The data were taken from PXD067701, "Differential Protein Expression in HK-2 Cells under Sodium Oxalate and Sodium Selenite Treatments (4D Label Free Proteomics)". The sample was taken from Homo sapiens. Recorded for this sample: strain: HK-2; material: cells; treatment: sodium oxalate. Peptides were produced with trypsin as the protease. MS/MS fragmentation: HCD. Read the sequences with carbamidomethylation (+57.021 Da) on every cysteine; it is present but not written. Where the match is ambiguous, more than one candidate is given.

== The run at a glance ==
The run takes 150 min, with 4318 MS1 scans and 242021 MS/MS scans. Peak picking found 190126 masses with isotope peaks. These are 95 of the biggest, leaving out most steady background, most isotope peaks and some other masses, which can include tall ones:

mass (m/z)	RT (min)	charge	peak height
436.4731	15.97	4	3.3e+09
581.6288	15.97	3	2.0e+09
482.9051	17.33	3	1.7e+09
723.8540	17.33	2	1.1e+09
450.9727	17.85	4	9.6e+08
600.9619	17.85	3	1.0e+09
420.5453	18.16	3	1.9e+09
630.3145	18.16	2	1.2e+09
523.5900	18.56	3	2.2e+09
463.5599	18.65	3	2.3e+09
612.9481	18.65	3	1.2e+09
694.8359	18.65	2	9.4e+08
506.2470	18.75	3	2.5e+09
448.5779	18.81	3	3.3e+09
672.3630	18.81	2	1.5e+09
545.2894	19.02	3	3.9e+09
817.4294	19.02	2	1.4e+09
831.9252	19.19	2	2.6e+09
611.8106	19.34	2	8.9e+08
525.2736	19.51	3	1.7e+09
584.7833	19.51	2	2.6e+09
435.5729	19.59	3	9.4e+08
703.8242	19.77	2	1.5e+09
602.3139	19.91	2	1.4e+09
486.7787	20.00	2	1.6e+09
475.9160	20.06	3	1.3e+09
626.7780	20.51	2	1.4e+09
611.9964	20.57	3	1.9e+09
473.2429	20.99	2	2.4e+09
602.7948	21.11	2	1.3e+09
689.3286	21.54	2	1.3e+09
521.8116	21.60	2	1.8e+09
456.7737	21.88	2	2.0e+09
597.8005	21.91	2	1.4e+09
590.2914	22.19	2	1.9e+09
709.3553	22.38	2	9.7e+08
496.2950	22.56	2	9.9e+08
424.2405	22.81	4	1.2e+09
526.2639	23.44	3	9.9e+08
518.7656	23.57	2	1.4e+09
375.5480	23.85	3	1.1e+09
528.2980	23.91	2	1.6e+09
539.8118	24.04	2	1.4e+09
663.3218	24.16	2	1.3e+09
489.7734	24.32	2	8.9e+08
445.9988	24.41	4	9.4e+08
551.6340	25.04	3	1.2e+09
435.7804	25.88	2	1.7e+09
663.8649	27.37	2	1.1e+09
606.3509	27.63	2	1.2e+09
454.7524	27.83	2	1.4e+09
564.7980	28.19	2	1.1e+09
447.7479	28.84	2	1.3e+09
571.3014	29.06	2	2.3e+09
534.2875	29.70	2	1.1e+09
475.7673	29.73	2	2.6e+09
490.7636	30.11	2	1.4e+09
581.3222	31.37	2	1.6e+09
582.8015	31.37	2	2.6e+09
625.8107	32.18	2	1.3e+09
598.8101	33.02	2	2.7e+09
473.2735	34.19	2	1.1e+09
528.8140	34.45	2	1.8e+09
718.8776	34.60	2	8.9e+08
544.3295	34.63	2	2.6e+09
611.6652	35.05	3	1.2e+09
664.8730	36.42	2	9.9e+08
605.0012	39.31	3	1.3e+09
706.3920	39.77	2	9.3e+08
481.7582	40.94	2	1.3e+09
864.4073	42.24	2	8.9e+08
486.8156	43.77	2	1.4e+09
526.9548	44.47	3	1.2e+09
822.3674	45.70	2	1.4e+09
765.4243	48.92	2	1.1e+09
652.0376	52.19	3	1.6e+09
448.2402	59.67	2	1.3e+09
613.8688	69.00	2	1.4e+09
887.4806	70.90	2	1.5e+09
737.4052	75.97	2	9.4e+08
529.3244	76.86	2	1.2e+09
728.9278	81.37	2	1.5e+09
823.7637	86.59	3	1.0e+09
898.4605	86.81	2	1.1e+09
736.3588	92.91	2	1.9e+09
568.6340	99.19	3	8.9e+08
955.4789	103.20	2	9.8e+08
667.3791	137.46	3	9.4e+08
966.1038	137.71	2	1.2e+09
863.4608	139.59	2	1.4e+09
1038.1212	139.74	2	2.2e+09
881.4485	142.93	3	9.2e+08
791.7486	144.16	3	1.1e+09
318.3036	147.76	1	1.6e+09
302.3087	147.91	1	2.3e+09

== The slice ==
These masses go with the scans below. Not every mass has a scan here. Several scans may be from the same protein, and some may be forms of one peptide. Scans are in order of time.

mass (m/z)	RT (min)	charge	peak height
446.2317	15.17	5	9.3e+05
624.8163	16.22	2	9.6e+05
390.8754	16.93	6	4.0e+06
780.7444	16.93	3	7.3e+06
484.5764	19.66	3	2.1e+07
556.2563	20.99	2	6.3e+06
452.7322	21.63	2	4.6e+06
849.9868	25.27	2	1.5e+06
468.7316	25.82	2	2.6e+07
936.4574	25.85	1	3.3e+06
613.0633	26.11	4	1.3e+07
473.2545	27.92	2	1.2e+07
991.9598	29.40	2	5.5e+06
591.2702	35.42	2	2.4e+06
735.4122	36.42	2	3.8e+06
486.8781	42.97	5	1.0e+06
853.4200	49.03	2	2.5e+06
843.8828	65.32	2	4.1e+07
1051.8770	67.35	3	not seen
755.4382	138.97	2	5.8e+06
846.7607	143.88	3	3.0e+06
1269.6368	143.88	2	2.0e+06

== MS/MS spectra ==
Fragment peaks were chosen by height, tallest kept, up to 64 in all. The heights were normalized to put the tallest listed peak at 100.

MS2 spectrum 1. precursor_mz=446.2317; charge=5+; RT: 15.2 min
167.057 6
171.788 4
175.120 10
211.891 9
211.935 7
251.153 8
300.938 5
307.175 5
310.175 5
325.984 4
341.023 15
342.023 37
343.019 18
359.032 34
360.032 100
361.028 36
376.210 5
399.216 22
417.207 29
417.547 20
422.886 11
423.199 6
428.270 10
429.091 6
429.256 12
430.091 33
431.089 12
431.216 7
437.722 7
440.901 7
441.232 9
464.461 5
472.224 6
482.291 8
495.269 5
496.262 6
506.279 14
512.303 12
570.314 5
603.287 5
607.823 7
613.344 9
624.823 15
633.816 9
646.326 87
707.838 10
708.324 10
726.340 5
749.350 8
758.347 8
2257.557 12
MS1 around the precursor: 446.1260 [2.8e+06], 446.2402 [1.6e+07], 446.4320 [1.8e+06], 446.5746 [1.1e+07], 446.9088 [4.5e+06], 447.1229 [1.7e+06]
Fragment matches: y3 (399.216), y4 (512.303), y1 (175.120), b14++ (707.838), y5 (613.344), b2 (251.153), b15-H2O++ (749.350), b15++ (758.347), b14+++ (472.224), y4-NH3 (495.269), y5++ (307.175)
Top hit: LHTDGAHERPGGDATVTISHR
Estimated probability: 90%
Other candidates: nothing close

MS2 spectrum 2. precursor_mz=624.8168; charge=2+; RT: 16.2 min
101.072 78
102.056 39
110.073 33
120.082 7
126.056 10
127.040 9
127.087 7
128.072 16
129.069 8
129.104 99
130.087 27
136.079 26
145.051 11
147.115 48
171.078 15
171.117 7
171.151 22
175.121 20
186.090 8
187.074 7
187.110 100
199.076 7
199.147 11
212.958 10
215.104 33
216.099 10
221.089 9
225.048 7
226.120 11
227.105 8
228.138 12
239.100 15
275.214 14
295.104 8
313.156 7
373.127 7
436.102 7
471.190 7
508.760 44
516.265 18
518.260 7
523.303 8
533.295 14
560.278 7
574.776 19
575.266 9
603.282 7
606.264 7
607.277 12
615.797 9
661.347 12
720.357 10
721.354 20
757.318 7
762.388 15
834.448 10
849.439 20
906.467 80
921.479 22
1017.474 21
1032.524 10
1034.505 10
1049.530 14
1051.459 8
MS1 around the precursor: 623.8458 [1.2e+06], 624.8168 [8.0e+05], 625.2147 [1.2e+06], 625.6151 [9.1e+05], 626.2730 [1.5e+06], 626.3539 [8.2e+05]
Fragment matches: a2 (187.110), y1-H2O (129.104), y9 (906.467), imm. Q (101.072), y1 (147.115), y10-H2O++ (508.760), b2 (215.104), y1-NH3 (130.087), y10-NH3 (1017.474), y8 (849.439), y5-NH3 (516.265), y7 (762.388), y5 (533.295), y6 (661.347), y10 (1034.505), prec-H2O++ (615.797)
Top hit: DVQGSTQDSAIK
Estimated probability: 99%
Other candidates: nothing close

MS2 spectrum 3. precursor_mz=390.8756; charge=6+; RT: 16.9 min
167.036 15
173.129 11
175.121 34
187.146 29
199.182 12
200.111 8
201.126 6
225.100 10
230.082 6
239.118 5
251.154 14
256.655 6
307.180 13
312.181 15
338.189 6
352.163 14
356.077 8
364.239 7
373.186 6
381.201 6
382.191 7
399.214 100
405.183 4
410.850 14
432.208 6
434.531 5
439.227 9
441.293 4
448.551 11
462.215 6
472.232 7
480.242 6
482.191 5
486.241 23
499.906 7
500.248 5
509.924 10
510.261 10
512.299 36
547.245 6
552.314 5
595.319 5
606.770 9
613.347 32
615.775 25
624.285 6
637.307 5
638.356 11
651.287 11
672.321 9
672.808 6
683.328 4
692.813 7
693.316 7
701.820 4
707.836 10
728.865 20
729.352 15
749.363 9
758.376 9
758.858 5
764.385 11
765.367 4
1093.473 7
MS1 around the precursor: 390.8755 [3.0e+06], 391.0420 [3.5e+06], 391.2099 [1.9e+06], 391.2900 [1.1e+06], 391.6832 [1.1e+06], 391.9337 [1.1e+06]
Against scan 1, this peptide measures about 113.09 Da heavier. The peaks in common include scan 1's y1, y3, y4, y5 and y5++. Moved by the same mass, divided by the ion's charge: scan 1's b2 to 364.239 (b3 here), b14++ to 764.385 (b15++ here), b14+++ to 509.924 (b15+++ here).
Fragment matches: y3 (399.214), y4 (512.299), y1 (175.121), y5 (613.347), b14+++ (486.241), b14++ (728.865), y2 (312.181), internal-LH (251.154), y5++ (307.180), a2 (199.182), b15++ (764.385), internal-TV-CO (173.129), internal-SH (225.100), b15+++ iso1 (510.261), b15+++ (509.924), y3++ (200.111), b3 (364.239), y3-NH3 (382.191), internal-GGD (230.082), internal-TV (201.126), y4++ (256.655), internal-ISH (338.189), y3-H2O (381.201), internal-HT (239.118)
Top hit: LLHTDGAHERPGGDATVTISHR
Estimated probability: 90%
Other candidates: nothing close

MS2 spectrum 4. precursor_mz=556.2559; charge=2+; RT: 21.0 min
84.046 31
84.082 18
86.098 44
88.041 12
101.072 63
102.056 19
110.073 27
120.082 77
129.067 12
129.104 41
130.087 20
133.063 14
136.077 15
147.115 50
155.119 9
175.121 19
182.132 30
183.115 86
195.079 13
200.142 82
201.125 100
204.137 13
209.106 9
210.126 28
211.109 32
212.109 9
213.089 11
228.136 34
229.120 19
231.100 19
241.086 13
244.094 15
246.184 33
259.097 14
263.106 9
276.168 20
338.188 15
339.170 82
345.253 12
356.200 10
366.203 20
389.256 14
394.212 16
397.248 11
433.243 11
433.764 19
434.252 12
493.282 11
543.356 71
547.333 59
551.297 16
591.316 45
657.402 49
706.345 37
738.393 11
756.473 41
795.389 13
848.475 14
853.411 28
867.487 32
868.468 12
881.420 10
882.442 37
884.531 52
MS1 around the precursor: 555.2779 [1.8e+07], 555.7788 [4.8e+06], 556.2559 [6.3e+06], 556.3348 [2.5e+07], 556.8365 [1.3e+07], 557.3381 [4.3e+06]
Fragment matches: imm. F (120.082), y5 (591.316), imm. L/I (86.098), y6 (706.345), imm. E-H2O (84.046), y7 (853.411), a2 (231.100), a1 (102.056), y1 (175.121), y3 (389.256), b2 (259.097), b2-H2O (241.086), imm. D (88.041)
Top hit: EEFDSDTLR
Estimated probability: 85%
Other candidates: nothing close

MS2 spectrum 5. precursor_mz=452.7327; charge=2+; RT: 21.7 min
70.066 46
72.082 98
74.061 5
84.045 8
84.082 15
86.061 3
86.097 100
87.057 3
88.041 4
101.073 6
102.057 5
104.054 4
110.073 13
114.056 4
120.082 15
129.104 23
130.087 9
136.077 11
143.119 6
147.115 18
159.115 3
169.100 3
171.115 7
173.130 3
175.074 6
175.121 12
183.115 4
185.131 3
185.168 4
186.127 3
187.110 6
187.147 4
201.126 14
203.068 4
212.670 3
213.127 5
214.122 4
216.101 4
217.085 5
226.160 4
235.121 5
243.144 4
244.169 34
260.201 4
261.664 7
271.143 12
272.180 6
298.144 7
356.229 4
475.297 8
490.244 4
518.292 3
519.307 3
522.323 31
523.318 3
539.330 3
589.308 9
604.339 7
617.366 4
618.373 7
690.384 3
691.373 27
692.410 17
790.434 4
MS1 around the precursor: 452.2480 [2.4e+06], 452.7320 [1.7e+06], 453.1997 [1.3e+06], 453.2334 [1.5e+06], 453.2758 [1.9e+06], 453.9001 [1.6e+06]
Fragment matches: imm. L/I (86.097), imm. V (72.082), imm. P (70.066), y2 (244.169), y1-H2O (129.104), y1 (147.115), imm. K-NH3 (84.082), y1-NH3 (130.087), y5 (589.308), b3-H2O (298.144), a2 (175.074), a1 (88.041), b2 (203.068), imm. M (104.054)
Top hit: DSIVMDPK
Estimated probability: 25%
Other candidates: nothing close

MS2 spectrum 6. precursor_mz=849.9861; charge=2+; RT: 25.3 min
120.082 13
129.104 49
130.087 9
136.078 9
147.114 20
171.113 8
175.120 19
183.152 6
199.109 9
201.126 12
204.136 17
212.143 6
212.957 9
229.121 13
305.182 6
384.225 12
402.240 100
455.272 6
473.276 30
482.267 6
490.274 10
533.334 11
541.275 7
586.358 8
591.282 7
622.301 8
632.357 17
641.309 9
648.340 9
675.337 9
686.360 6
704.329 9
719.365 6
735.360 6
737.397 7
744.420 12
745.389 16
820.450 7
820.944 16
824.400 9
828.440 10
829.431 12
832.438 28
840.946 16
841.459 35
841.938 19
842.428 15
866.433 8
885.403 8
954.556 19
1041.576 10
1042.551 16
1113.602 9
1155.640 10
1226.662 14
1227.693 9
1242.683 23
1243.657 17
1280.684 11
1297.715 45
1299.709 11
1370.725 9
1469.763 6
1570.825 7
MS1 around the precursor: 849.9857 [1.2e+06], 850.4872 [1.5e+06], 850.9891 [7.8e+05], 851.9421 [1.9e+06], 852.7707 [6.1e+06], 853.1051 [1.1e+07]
Fragment matches: y4 (402.240), y1-H2O (129.104), b13 (1297.715), prec-NH3++ (841.459), y5 (473.276), y13 (1242.683), y1 (147.114), y10 (954.556), y2 (204.136), b10 (1042.551), b7 (745.389), b8 (842.428), b12 (1226.662), y4-H2O (384.225), y8 (744.420), b13-NH3 (1280.684), y11 (1041.576), y12 (1155.640), y14 (1370.725), b11 (1113.602), y1-NH3 (130.087), internal-PT (199.109), y6 (586.358), internal-PT-CO (171.113), y16 (1570.825), y3 (305.182), b2-H2O (212.143)
Top hit: KTVQSNSPISALAPTGK
Estimated probability: 99%
Other candidates: nothing close

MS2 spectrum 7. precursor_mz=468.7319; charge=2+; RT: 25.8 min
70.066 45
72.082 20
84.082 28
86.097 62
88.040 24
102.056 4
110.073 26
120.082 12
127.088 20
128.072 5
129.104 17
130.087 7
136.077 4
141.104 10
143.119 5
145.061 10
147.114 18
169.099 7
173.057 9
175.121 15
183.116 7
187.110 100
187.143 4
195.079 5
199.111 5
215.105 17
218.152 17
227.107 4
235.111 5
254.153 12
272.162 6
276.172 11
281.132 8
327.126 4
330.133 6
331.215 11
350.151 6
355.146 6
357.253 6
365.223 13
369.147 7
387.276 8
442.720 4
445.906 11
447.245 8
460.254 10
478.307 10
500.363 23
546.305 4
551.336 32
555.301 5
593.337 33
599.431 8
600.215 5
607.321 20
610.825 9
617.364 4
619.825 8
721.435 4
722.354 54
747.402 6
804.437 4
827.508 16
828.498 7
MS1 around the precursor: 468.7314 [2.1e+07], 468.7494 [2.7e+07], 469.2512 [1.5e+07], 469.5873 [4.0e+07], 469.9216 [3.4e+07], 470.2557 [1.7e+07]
Fragment matches: a2 (187.110), y6 (722.354), a1 (88.040), imm. V (72.082), y5 (607.321), b2 (215.105), y1 (175.121), imm. F (120.082), y3 (331.215), y4 (460.254), b3 (330.133), imm. E (102.056)
Top hit: DVDFEGVR
Estimated probability: 98%
Other candidates: nothing close

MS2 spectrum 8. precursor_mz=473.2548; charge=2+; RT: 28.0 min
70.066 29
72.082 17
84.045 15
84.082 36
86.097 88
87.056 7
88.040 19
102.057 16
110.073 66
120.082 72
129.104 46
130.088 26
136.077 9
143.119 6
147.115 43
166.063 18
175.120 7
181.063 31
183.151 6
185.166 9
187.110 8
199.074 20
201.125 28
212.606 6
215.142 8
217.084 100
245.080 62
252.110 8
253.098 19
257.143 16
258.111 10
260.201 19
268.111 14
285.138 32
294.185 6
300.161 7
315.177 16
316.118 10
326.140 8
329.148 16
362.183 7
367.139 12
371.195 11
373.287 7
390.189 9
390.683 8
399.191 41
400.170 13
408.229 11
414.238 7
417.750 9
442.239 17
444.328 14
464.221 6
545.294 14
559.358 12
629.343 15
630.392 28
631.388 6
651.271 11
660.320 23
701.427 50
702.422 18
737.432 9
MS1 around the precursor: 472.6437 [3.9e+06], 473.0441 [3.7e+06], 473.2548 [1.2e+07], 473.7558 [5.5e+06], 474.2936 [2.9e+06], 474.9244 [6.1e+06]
Fragment matches: nothing assigned
Top hit: unassigned

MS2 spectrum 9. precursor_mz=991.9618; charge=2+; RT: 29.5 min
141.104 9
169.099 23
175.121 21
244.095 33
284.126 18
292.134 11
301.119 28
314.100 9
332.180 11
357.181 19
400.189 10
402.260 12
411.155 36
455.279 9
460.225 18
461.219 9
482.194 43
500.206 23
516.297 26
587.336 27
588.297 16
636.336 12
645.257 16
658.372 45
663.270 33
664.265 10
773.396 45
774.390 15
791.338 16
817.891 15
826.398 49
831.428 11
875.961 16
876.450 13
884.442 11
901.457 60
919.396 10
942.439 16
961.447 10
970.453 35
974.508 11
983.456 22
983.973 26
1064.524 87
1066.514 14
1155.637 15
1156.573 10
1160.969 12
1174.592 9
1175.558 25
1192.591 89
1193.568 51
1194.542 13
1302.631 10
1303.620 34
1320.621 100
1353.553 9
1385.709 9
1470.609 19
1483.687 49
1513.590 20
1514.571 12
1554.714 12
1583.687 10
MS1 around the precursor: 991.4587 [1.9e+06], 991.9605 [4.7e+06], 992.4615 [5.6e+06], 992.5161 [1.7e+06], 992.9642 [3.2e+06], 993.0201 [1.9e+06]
Fragment matches: y11 (1320.621), y10 (1192.591), y9 (1064.524), y8 (901.457), y12 (1483.687), y14++ (826.398), y7 (773.396), y6 (658.372), b5-H2O (482.194), b4-H2O (411.155), y11-NH3 (1303.620), internal-QD (244.095), b6 (663.270), y5 (587.336), y4 (516.297), y10-NH3 (1175.558), internal-PA (169.099), b5 (500.206), prec-NH3++ (983.456), y1 (175.121), internal-PAYQ (460.225), internal-DPA (284.126), b6-H2O (645.257), b7 (791.338), y14-NH3++ (817.891), y13 (1554.714), internal-YQ (292.134), y8-NH3 (884.442), b8 (919.396), y11-H2O (1302.631), internal-PA-CO (141.104), y10-H2O (1174.592), b3-H2O (314.100)
Top hit: ESDPAYQQYQDAANNLR
Estimated probability: 99%
Other candidates: nothing close

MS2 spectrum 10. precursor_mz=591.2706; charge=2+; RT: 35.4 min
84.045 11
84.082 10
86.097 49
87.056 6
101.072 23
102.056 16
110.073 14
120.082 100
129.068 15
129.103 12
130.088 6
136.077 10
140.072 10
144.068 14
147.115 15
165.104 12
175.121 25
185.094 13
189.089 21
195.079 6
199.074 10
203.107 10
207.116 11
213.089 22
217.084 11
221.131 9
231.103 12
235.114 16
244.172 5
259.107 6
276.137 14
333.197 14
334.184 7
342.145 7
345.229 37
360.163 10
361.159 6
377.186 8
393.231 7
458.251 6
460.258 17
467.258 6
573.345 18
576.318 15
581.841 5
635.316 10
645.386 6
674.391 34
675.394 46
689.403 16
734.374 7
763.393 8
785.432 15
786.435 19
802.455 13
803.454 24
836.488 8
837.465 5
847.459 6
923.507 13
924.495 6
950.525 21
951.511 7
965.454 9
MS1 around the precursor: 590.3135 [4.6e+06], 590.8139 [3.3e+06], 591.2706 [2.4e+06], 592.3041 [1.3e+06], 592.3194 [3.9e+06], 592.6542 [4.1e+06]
Fragment matches: a2 (189.089), imm. E (102.056), y1 (147.115), y2 (333.197), y1-H2O (129.103), b2 (217.084), imm. E-H2O (84.045), imm. K-NH3 (84.082), b2-H2O (199.074), y8 (965.454), y6 (763.393), y1-NH3 (130.088)
Top hit: DTSDMEAVWK
Estimated probability: 75%
Other candidates: nothing close

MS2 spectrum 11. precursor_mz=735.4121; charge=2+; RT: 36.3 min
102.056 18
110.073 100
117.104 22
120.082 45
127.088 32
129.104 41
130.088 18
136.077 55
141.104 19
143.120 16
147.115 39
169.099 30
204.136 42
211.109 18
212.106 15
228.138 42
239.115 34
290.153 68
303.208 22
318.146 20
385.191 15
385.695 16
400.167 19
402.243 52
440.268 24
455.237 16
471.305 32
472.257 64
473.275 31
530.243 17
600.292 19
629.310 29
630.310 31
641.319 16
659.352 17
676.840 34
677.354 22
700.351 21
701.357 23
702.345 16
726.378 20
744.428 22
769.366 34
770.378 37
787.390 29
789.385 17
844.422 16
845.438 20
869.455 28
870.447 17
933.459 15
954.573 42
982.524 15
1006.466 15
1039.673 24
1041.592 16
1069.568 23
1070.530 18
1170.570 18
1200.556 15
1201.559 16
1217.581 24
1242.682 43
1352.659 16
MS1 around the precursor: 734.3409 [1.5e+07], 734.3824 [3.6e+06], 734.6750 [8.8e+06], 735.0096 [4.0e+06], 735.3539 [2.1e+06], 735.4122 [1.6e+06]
Relative to scan 6, this peptide measures about 229.15 Da lighter. The peaks in common include scan 6's y1, y2, y4, y5, y8, y10, y11 and y13.
Fragment matches: y4 (402.243), y13 (1242.682), y10 (954.573), b2 (228.138), y2 (204.136), y1-H2O (129.104), y1 (147.115), y5 (473.275), y8 (744.428), y14-NH3++ (677.354), b7 (726.378), b2-NH3 (211.109), y1-NH3 (130.088), y11 (1041.592)
Top hit: VQSNSPISALAPTGK
Estimated probability: 99%
Other candidates: nothing close

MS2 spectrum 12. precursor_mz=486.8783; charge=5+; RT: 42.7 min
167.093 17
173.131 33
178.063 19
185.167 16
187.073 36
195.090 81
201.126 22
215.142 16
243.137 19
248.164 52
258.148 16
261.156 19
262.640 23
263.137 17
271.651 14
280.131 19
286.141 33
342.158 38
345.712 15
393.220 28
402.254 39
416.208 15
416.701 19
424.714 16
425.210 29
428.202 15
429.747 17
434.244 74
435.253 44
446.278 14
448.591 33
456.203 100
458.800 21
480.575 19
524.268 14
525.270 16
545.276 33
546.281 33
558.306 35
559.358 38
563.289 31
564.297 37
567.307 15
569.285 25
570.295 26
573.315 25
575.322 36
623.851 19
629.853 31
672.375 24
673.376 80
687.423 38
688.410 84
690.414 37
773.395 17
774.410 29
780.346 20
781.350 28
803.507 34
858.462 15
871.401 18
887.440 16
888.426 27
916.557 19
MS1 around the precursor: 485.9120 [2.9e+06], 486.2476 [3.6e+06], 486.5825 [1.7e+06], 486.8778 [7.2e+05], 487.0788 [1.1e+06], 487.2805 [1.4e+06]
Fragment matches: b6-NH3 (673.376), b7++ (402.254), b6 (690.414), y10++ (558.306), b7 (803.507), b8++ (458.800), y2 (261.156), b6++ (345.712)
Top hit: RPHLSVILVGENPASHSYVLNK
Estimated probability: 60%
Other candidates: nothing close

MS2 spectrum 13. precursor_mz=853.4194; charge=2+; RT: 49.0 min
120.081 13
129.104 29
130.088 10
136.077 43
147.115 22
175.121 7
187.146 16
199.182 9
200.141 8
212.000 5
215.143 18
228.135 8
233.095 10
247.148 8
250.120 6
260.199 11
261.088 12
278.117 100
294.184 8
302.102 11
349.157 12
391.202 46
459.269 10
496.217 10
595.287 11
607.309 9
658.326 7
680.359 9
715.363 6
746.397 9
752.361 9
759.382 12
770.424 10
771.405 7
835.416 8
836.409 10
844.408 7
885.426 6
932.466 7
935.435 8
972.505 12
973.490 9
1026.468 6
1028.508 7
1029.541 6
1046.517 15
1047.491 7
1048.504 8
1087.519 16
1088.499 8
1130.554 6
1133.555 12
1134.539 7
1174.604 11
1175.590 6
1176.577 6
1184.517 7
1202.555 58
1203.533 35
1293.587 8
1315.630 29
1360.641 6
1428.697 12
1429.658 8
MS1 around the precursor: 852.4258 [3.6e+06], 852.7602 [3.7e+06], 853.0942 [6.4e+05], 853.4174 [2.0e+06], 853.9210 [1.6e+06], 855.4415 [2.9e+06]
Fragment matches: imm. Y (136.077), y1-H2O (129.104), y1 (147.115), y2 (260.199), y9 (1174.604), y1-NH3 (130.088), y5 (680.359), y12++ (752.361), prec-H2O++ (844.408), y8-NH3 (1028.508), b9 (1026.468)
Top hit: MASEIEDHIYQELK
Estimated probability: 90%
Other candidates: nothing close

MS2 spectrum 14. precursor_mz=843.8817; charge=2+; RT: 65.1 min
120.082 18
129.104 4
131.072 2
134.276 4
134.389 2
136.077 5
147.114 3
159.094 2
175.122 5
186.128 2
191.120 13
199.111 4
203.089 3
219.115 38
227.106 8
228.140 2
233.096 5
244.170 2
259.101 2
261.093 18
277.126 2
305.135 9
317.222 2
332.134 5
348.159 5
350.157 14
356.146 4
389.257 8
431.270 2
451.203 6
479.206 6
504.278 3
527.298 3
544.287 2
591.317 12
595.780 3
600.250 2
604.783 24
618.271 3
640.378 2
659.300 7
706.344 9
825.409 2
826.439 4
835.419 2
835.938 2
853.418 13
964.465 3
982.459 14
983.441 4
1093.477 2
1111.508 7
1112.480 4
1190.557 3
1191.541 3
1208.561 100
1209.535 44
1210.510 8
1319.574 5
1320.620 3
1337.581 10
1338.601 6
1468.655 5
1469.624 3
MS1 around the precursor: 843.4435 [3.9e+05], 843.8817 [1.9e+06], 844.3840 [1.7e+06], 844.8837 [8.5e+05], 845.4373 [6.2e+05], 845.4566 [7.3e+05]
Relative to scan 4, this peptide measures about 575.25 Da heavier. Recurring here: scan 4's y1, y3, y5, y6 and y7.
Fragment matches: y10 (1208.561), b2 (219.115), y10++ (604.783), imm. F (120.082), internal-ME (261.093), y8 (982.459), b3 (350.157), y7 (853.418), a2 (191.120), y5 (591.317), y6 (706.344), internal-EP (227.106), y3 (389.257), y9 (1111.508), b4 (479.206), a4 (451.203), y1 (175.122), y12 (1468.655), y11-H2O (1319.574), internal-AME (332.134), internal-EP-CO (199.111), internal-AM (203.089), y10-NH3 (1191.541), y4 (504.278), y10-H2O++ (595.780), y10-H2O (1190.557), y9-H2O (1093.477)
Top hit: FAMEPEEFDSDTLR
Estimated probability: 99%
Other candidates: nothing close

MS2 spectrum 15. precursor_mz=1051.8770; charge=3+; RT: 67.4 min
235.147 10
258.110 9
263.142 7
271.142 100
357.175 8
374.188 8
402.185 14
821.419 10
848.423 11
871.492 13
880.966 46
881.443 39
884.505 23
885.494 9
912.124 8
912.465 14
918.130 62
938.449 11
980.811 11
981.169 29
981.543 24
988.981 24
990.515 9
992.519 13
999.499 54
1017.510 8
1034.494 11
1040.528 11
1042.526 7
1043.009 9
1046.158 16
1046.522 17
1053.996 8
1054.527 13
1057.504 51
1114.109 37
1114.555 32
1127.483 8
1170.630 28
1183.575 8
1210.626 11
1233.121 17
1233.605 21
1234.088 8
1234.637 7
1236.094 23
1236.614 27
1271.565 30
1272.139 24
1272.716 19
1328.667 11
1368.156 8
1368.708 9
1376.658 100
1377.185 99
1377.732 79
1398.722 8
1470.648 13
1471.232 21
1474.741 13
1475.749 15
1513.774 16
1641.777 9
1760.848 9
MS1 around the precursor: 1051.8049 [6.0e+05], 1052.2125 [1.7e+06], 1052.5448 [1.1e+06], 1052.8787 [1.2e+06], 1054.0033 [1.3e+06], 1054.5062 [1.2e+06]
Fragment matches: b13-NH3 (1376.658), b3 (271.142), y20++ (1057.504), y19++ (988.981), y8 (884.505), y23++ (1236.094), b4 (402.185), y12 (1210.626), b20-H2O++ (1040.528), y18++ (938.449), b16-NH3 (1641.777), y17 (1760.848), a4 (374.188)
Top hit: NVGMPIAMLLHTDGAHERPGGDATVTISHR
Estimated probability: 90%
Other candidates: nothing close

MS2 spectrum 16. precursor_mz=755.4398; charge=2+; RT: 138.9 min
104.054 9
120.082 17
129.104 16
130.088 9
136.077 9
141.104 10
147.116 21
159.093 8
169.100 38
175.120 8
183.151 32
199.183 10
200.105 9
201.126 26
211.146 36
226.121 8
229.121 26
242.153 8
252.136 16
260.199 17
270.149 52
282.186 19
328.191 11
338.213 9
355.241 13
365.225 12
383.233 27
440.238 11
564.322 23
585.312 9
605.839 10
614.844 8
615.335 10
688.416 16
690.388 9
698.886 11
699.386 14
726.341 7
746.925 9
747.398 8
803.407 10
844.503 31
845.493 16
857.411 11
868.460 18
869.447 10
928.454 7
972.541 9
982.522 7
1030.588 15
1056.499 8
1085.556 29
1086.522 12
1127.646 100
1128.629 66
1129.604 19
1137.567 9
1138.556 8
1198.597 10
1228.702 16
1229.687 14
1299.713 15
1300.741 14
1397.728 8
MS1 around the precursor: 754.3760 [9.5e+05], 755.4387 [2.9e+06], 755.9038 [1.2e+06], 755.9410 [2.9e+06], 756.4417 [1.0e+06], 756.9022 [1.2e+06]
Fragment matches: y9 (1127.646), internal-PAT (270.149), b2 (211.146), a2 (183.151), y7 (844.503), b4 (383.233), y9++ (564.322), y1 (147.116), b3 (282.186), y2 (260.199), y1-H2O (129.104), y5 (688.416), y10 (1228.702), internal-PAT-H2O (252.136), y11 (1299.713), y8 (1030.588), y12++ iso1 (699.386), b4-H2O (365.225), y12++ (698.886), y10-H2O++ (605.839), y12-NH3++ (690.388), b10 (1137.567), prec-NH3++ (746.925), y1-NH3 (130.088), imm. W (159.093), y10++ (614.844)
Top hit: LPATPWGVWEIIK
Estimated probability: 99%
Other candidates: nothing close

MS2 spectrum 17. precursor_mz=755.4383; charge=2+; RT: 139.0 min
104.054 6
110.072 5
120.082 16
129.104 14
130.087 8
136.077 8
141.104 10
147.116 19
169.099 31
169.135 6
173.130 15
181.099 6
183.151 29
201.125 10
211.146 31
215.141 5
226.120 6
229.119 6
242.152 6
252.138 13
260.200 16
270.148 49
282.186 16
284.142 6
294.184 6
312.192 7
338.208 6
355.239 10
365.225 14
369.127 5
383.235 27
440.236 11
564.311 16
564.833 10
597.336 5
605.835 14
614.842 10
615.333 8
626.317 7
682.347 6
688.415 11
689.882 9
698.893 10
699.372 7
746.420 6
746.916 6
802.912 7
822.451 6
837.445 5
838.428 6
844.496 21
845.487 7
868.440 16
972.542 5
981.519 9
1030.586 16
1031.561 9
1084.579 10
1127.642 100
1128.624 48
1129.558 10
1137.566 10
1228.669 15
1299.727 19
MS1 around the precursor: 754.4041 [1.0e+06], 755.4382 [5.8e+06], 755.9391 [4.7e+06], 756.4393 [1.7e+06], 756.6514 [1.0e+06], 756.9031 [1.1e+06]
Same precursor as scan 16 and at about the same time. The peaks in common include that scan's y5, y7, y8, y9, y9++, y10++, y11 and y12++.
Fragment matches: y9 (1127.642), internal-PAT (270.148), b2 (211.146), internal-PA (169.099), a2 (183.151), b4 (383.235), y7 (844.496), y1 (147.116), y11 (1299.727), y9++ (564.311), y2 (260.200), y8 (1030.586), b3 (282.186), y10 (1228.669), y1-H2O (129.104), b4-H2O (365.225), y10-H2O++ (605.835), internal-PAT-H2O (252.138), y5 (688.415), internal-PWGV (440.236), b10 (1137.566), y10++ (614.842), y12++ (698.893), a4 (355.239), internal-PA-CO (141.104), y12-H2O++ (689.882), y1-NH3 (130.087), internal-PWGVW (626.317), b8 (822.451), internal-PW (284.142), prec-NH3++ (746.916), prec-H2O++ (746.420)
Top hit: LPATPWGVWEIIK
Estimated probability: 99%
Other candidates: nothing close

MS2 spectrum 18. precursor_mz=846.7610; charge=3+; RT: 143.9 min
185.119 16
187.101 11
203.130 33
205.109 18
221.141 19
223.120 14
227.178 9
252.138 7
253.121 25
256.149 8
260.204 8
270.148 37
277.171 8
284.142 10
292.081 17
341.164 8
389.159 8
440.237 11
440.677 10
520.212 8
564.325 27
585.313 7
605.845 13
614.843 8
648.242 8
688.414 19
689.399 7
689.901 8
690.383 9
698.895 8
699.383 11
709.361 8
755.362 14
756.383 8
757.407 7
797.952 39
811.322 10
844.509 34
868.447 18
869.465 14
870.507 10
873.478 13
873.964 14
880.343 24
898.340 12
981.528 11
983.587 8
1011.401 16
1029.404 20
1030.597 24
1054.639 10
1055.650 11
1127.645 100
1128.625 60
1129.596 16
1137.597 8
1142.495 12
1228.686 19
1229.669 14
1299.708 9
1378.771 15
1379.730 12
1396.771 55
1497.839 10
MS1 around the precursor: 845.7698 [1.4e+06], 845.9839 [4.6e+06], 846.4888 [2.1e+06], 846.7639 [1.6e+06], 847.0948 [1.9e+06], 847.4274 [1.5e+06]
Against scan 16, the neutral mass is about 1028.40 Da heavier. Recurring here: scan 16's y7, y8, y9, y9++, y10, y10++, y11 and y12++.
Fragment matches: y9 (1127.645), y12 (1396.771), internal-PAT (270.148), y7 (844.509), y9++ (564.325), y8 (1030.597), b7-H2O (880.343), b8 (1029.404), y10 (1228.686), y5 (688.414), b2 (292.081), b8-H2O (1011.401), y12-H2O (1378.771), internal-PWGVWE (755.362), y10-H2O++ (605.845), b7 (898.340), b9 (1142.495), y12-NH3 (1379.730), internal-PWGV (440.237), b6 (811.322), y11 (1299.708), y12-NH3++ (690.383), y12-H2O++ (689.901), y10++ (614.843), b5 (648.242), y2 (260.204), internal-PWG (341.164), y12++ (698.895), internal-PAT-H2O (252.138)
Top hit: MCLDQYSMLPATPWGVWEIIK
Estimated probability: 99%
Other candidates: nothing close

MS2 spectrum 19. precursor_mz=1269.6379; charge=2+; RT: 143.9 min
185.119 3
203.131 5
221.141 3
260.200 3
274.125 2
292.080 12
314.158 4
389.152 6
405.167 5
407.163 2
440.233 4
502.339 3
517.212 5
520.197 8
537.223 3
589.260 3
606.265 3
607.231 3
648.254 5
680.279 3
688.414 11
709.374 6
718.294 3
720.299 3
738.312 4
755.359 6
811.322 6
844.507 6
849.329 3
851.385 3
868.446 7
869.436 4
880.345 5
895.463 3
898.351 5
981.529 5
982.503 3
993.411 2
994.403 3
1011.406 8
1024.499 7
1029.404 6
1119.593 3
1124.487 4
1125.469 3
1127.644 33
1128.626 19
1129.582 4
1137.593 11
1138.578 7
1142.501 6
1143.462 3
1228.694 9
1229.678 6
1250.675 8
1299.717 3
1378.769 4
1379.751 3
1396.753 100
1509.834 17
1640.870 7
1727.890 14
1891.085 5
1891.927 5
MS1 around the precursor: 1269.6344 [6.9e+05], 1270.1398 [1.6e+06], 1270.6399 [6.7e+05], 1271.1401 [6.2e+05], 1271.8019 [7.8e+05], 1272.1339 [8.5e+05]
The same neutral mass as scan 18, at another charge and at about the same time. Recurring here: scan 18's b9, y2, y5, y7, y9, y10, y11 and y12.
Fragment matches: y12 (1396.753), y9 (1127.644), y13 (1509.834), y15 (1727.890), b2 (292.080), y5 (688.414), y10 (1228.694), b4 (520.197), y14 (1640.870), internal-CLD (389.152), b6 (811.322), internal-PWGVWE (755.359), y7 (844.507), b8 (1029.404), b9 (1142.501), b7-H2O (880.345), b5 (648.254), internal-CLDQ (517.212), b3 (405.167), b7 (898.351), internal-PWGV (440.233), b9-H2O (1124.487), y12-H2O (1378.769), y11 (1299.717), y12-NH3 (1379.751), y4 (502.339), b9-NH3 (1125.469), y2 (260.200), internal-CL (274.125), internal-DQY (407.163)
Top hit: MCLDQYSMLPATPWGVWEIIK
Estimated probability: 99%
Other candidates: nothing close

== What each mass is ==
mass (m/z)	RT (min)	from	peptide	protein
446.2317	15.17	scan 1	LHTDGAHERPGGDATVTISHR	MTHFD2
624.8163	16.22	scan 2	DVQGSTQDSAIK	PDIA4
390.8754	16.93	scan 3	LLHTDGAHERPGGDATVTISHR	MTHFD2
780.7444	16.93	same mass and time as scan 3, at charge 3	LLHTDGAHERPGGDATVTISHR	MTHFD2
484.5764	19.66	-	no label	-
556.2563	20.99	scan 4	EEFDSDTLR	PDIA4
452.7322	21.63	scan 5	DSIVMDPK (only a guess)	PDIA4, if the peptide is right
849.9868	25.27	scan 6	KTVQSNSPISALAPTGK	VAPB
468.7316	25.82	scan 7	DVDFEGVR	MTHFD2
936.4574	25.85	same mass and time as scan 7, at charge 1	DVDFEGVR	MTHFD2
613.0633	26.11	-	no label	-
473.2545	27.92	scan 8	no label	-
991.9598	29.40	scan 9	ESDPAYQQYQDAANNLR	PDIA4
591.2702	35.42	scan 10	DTSDMEAVWK (uncertain)	VAPB, if the peptide is right
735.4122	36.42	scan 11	VQSNSPISALAPTGK	VAPB
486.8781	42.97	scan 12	RPHLSVILVGENPASHSYVLNK (uncertain)	MTHFD2, if the peptide is right
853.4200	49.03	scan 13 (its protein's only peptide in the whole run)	MASEIEDHIYQELK	TCEA3 (rests on one peptide)
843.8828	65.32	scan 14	FAMEPEEFDSDTLR	PDIA4
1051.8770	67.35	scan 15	NVGMPIAMLLHTDGAHERPGGDATVTISHR	MTHFD2
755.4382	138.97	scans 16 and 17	LPATPWGVWEIIK	MTHFD2
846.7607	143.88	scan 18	MCLDQYSMLPATPWGVWEIIK	MTHFD2
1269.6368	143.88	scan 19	MCLDQYSMLPATPWGVWEIIK	MTHFD2

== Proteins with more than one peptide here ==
- Scans 1, 3, 7, 15, 16, 17, 18 and 19: 6 peptides of Bifunctional methylenetetrahydrofolate dehydrogenase/cyclohydrolase, mitochondrial (MTHFD2, P13995). These scans cover residues 165-185, 204-233 and 292-299 of its 350 residues. Scan 12 may belong here too.
- Scans 2, 4, 9 and 14: 4 peptides of Protein disulfide-isomerase A4 (PDIA4, P13667). These scans cover residues 315-331, 375-386 and 486-499 of its 645 residues. Scan 5 may belong here too.
- Scans 6 and 11: 2 peptides of Vesicle-associated membrane protein-associated protein B/C (VAPB, O95292). These scans cover residues 200-216 of its 243 residues. Scan 10 may belong here too.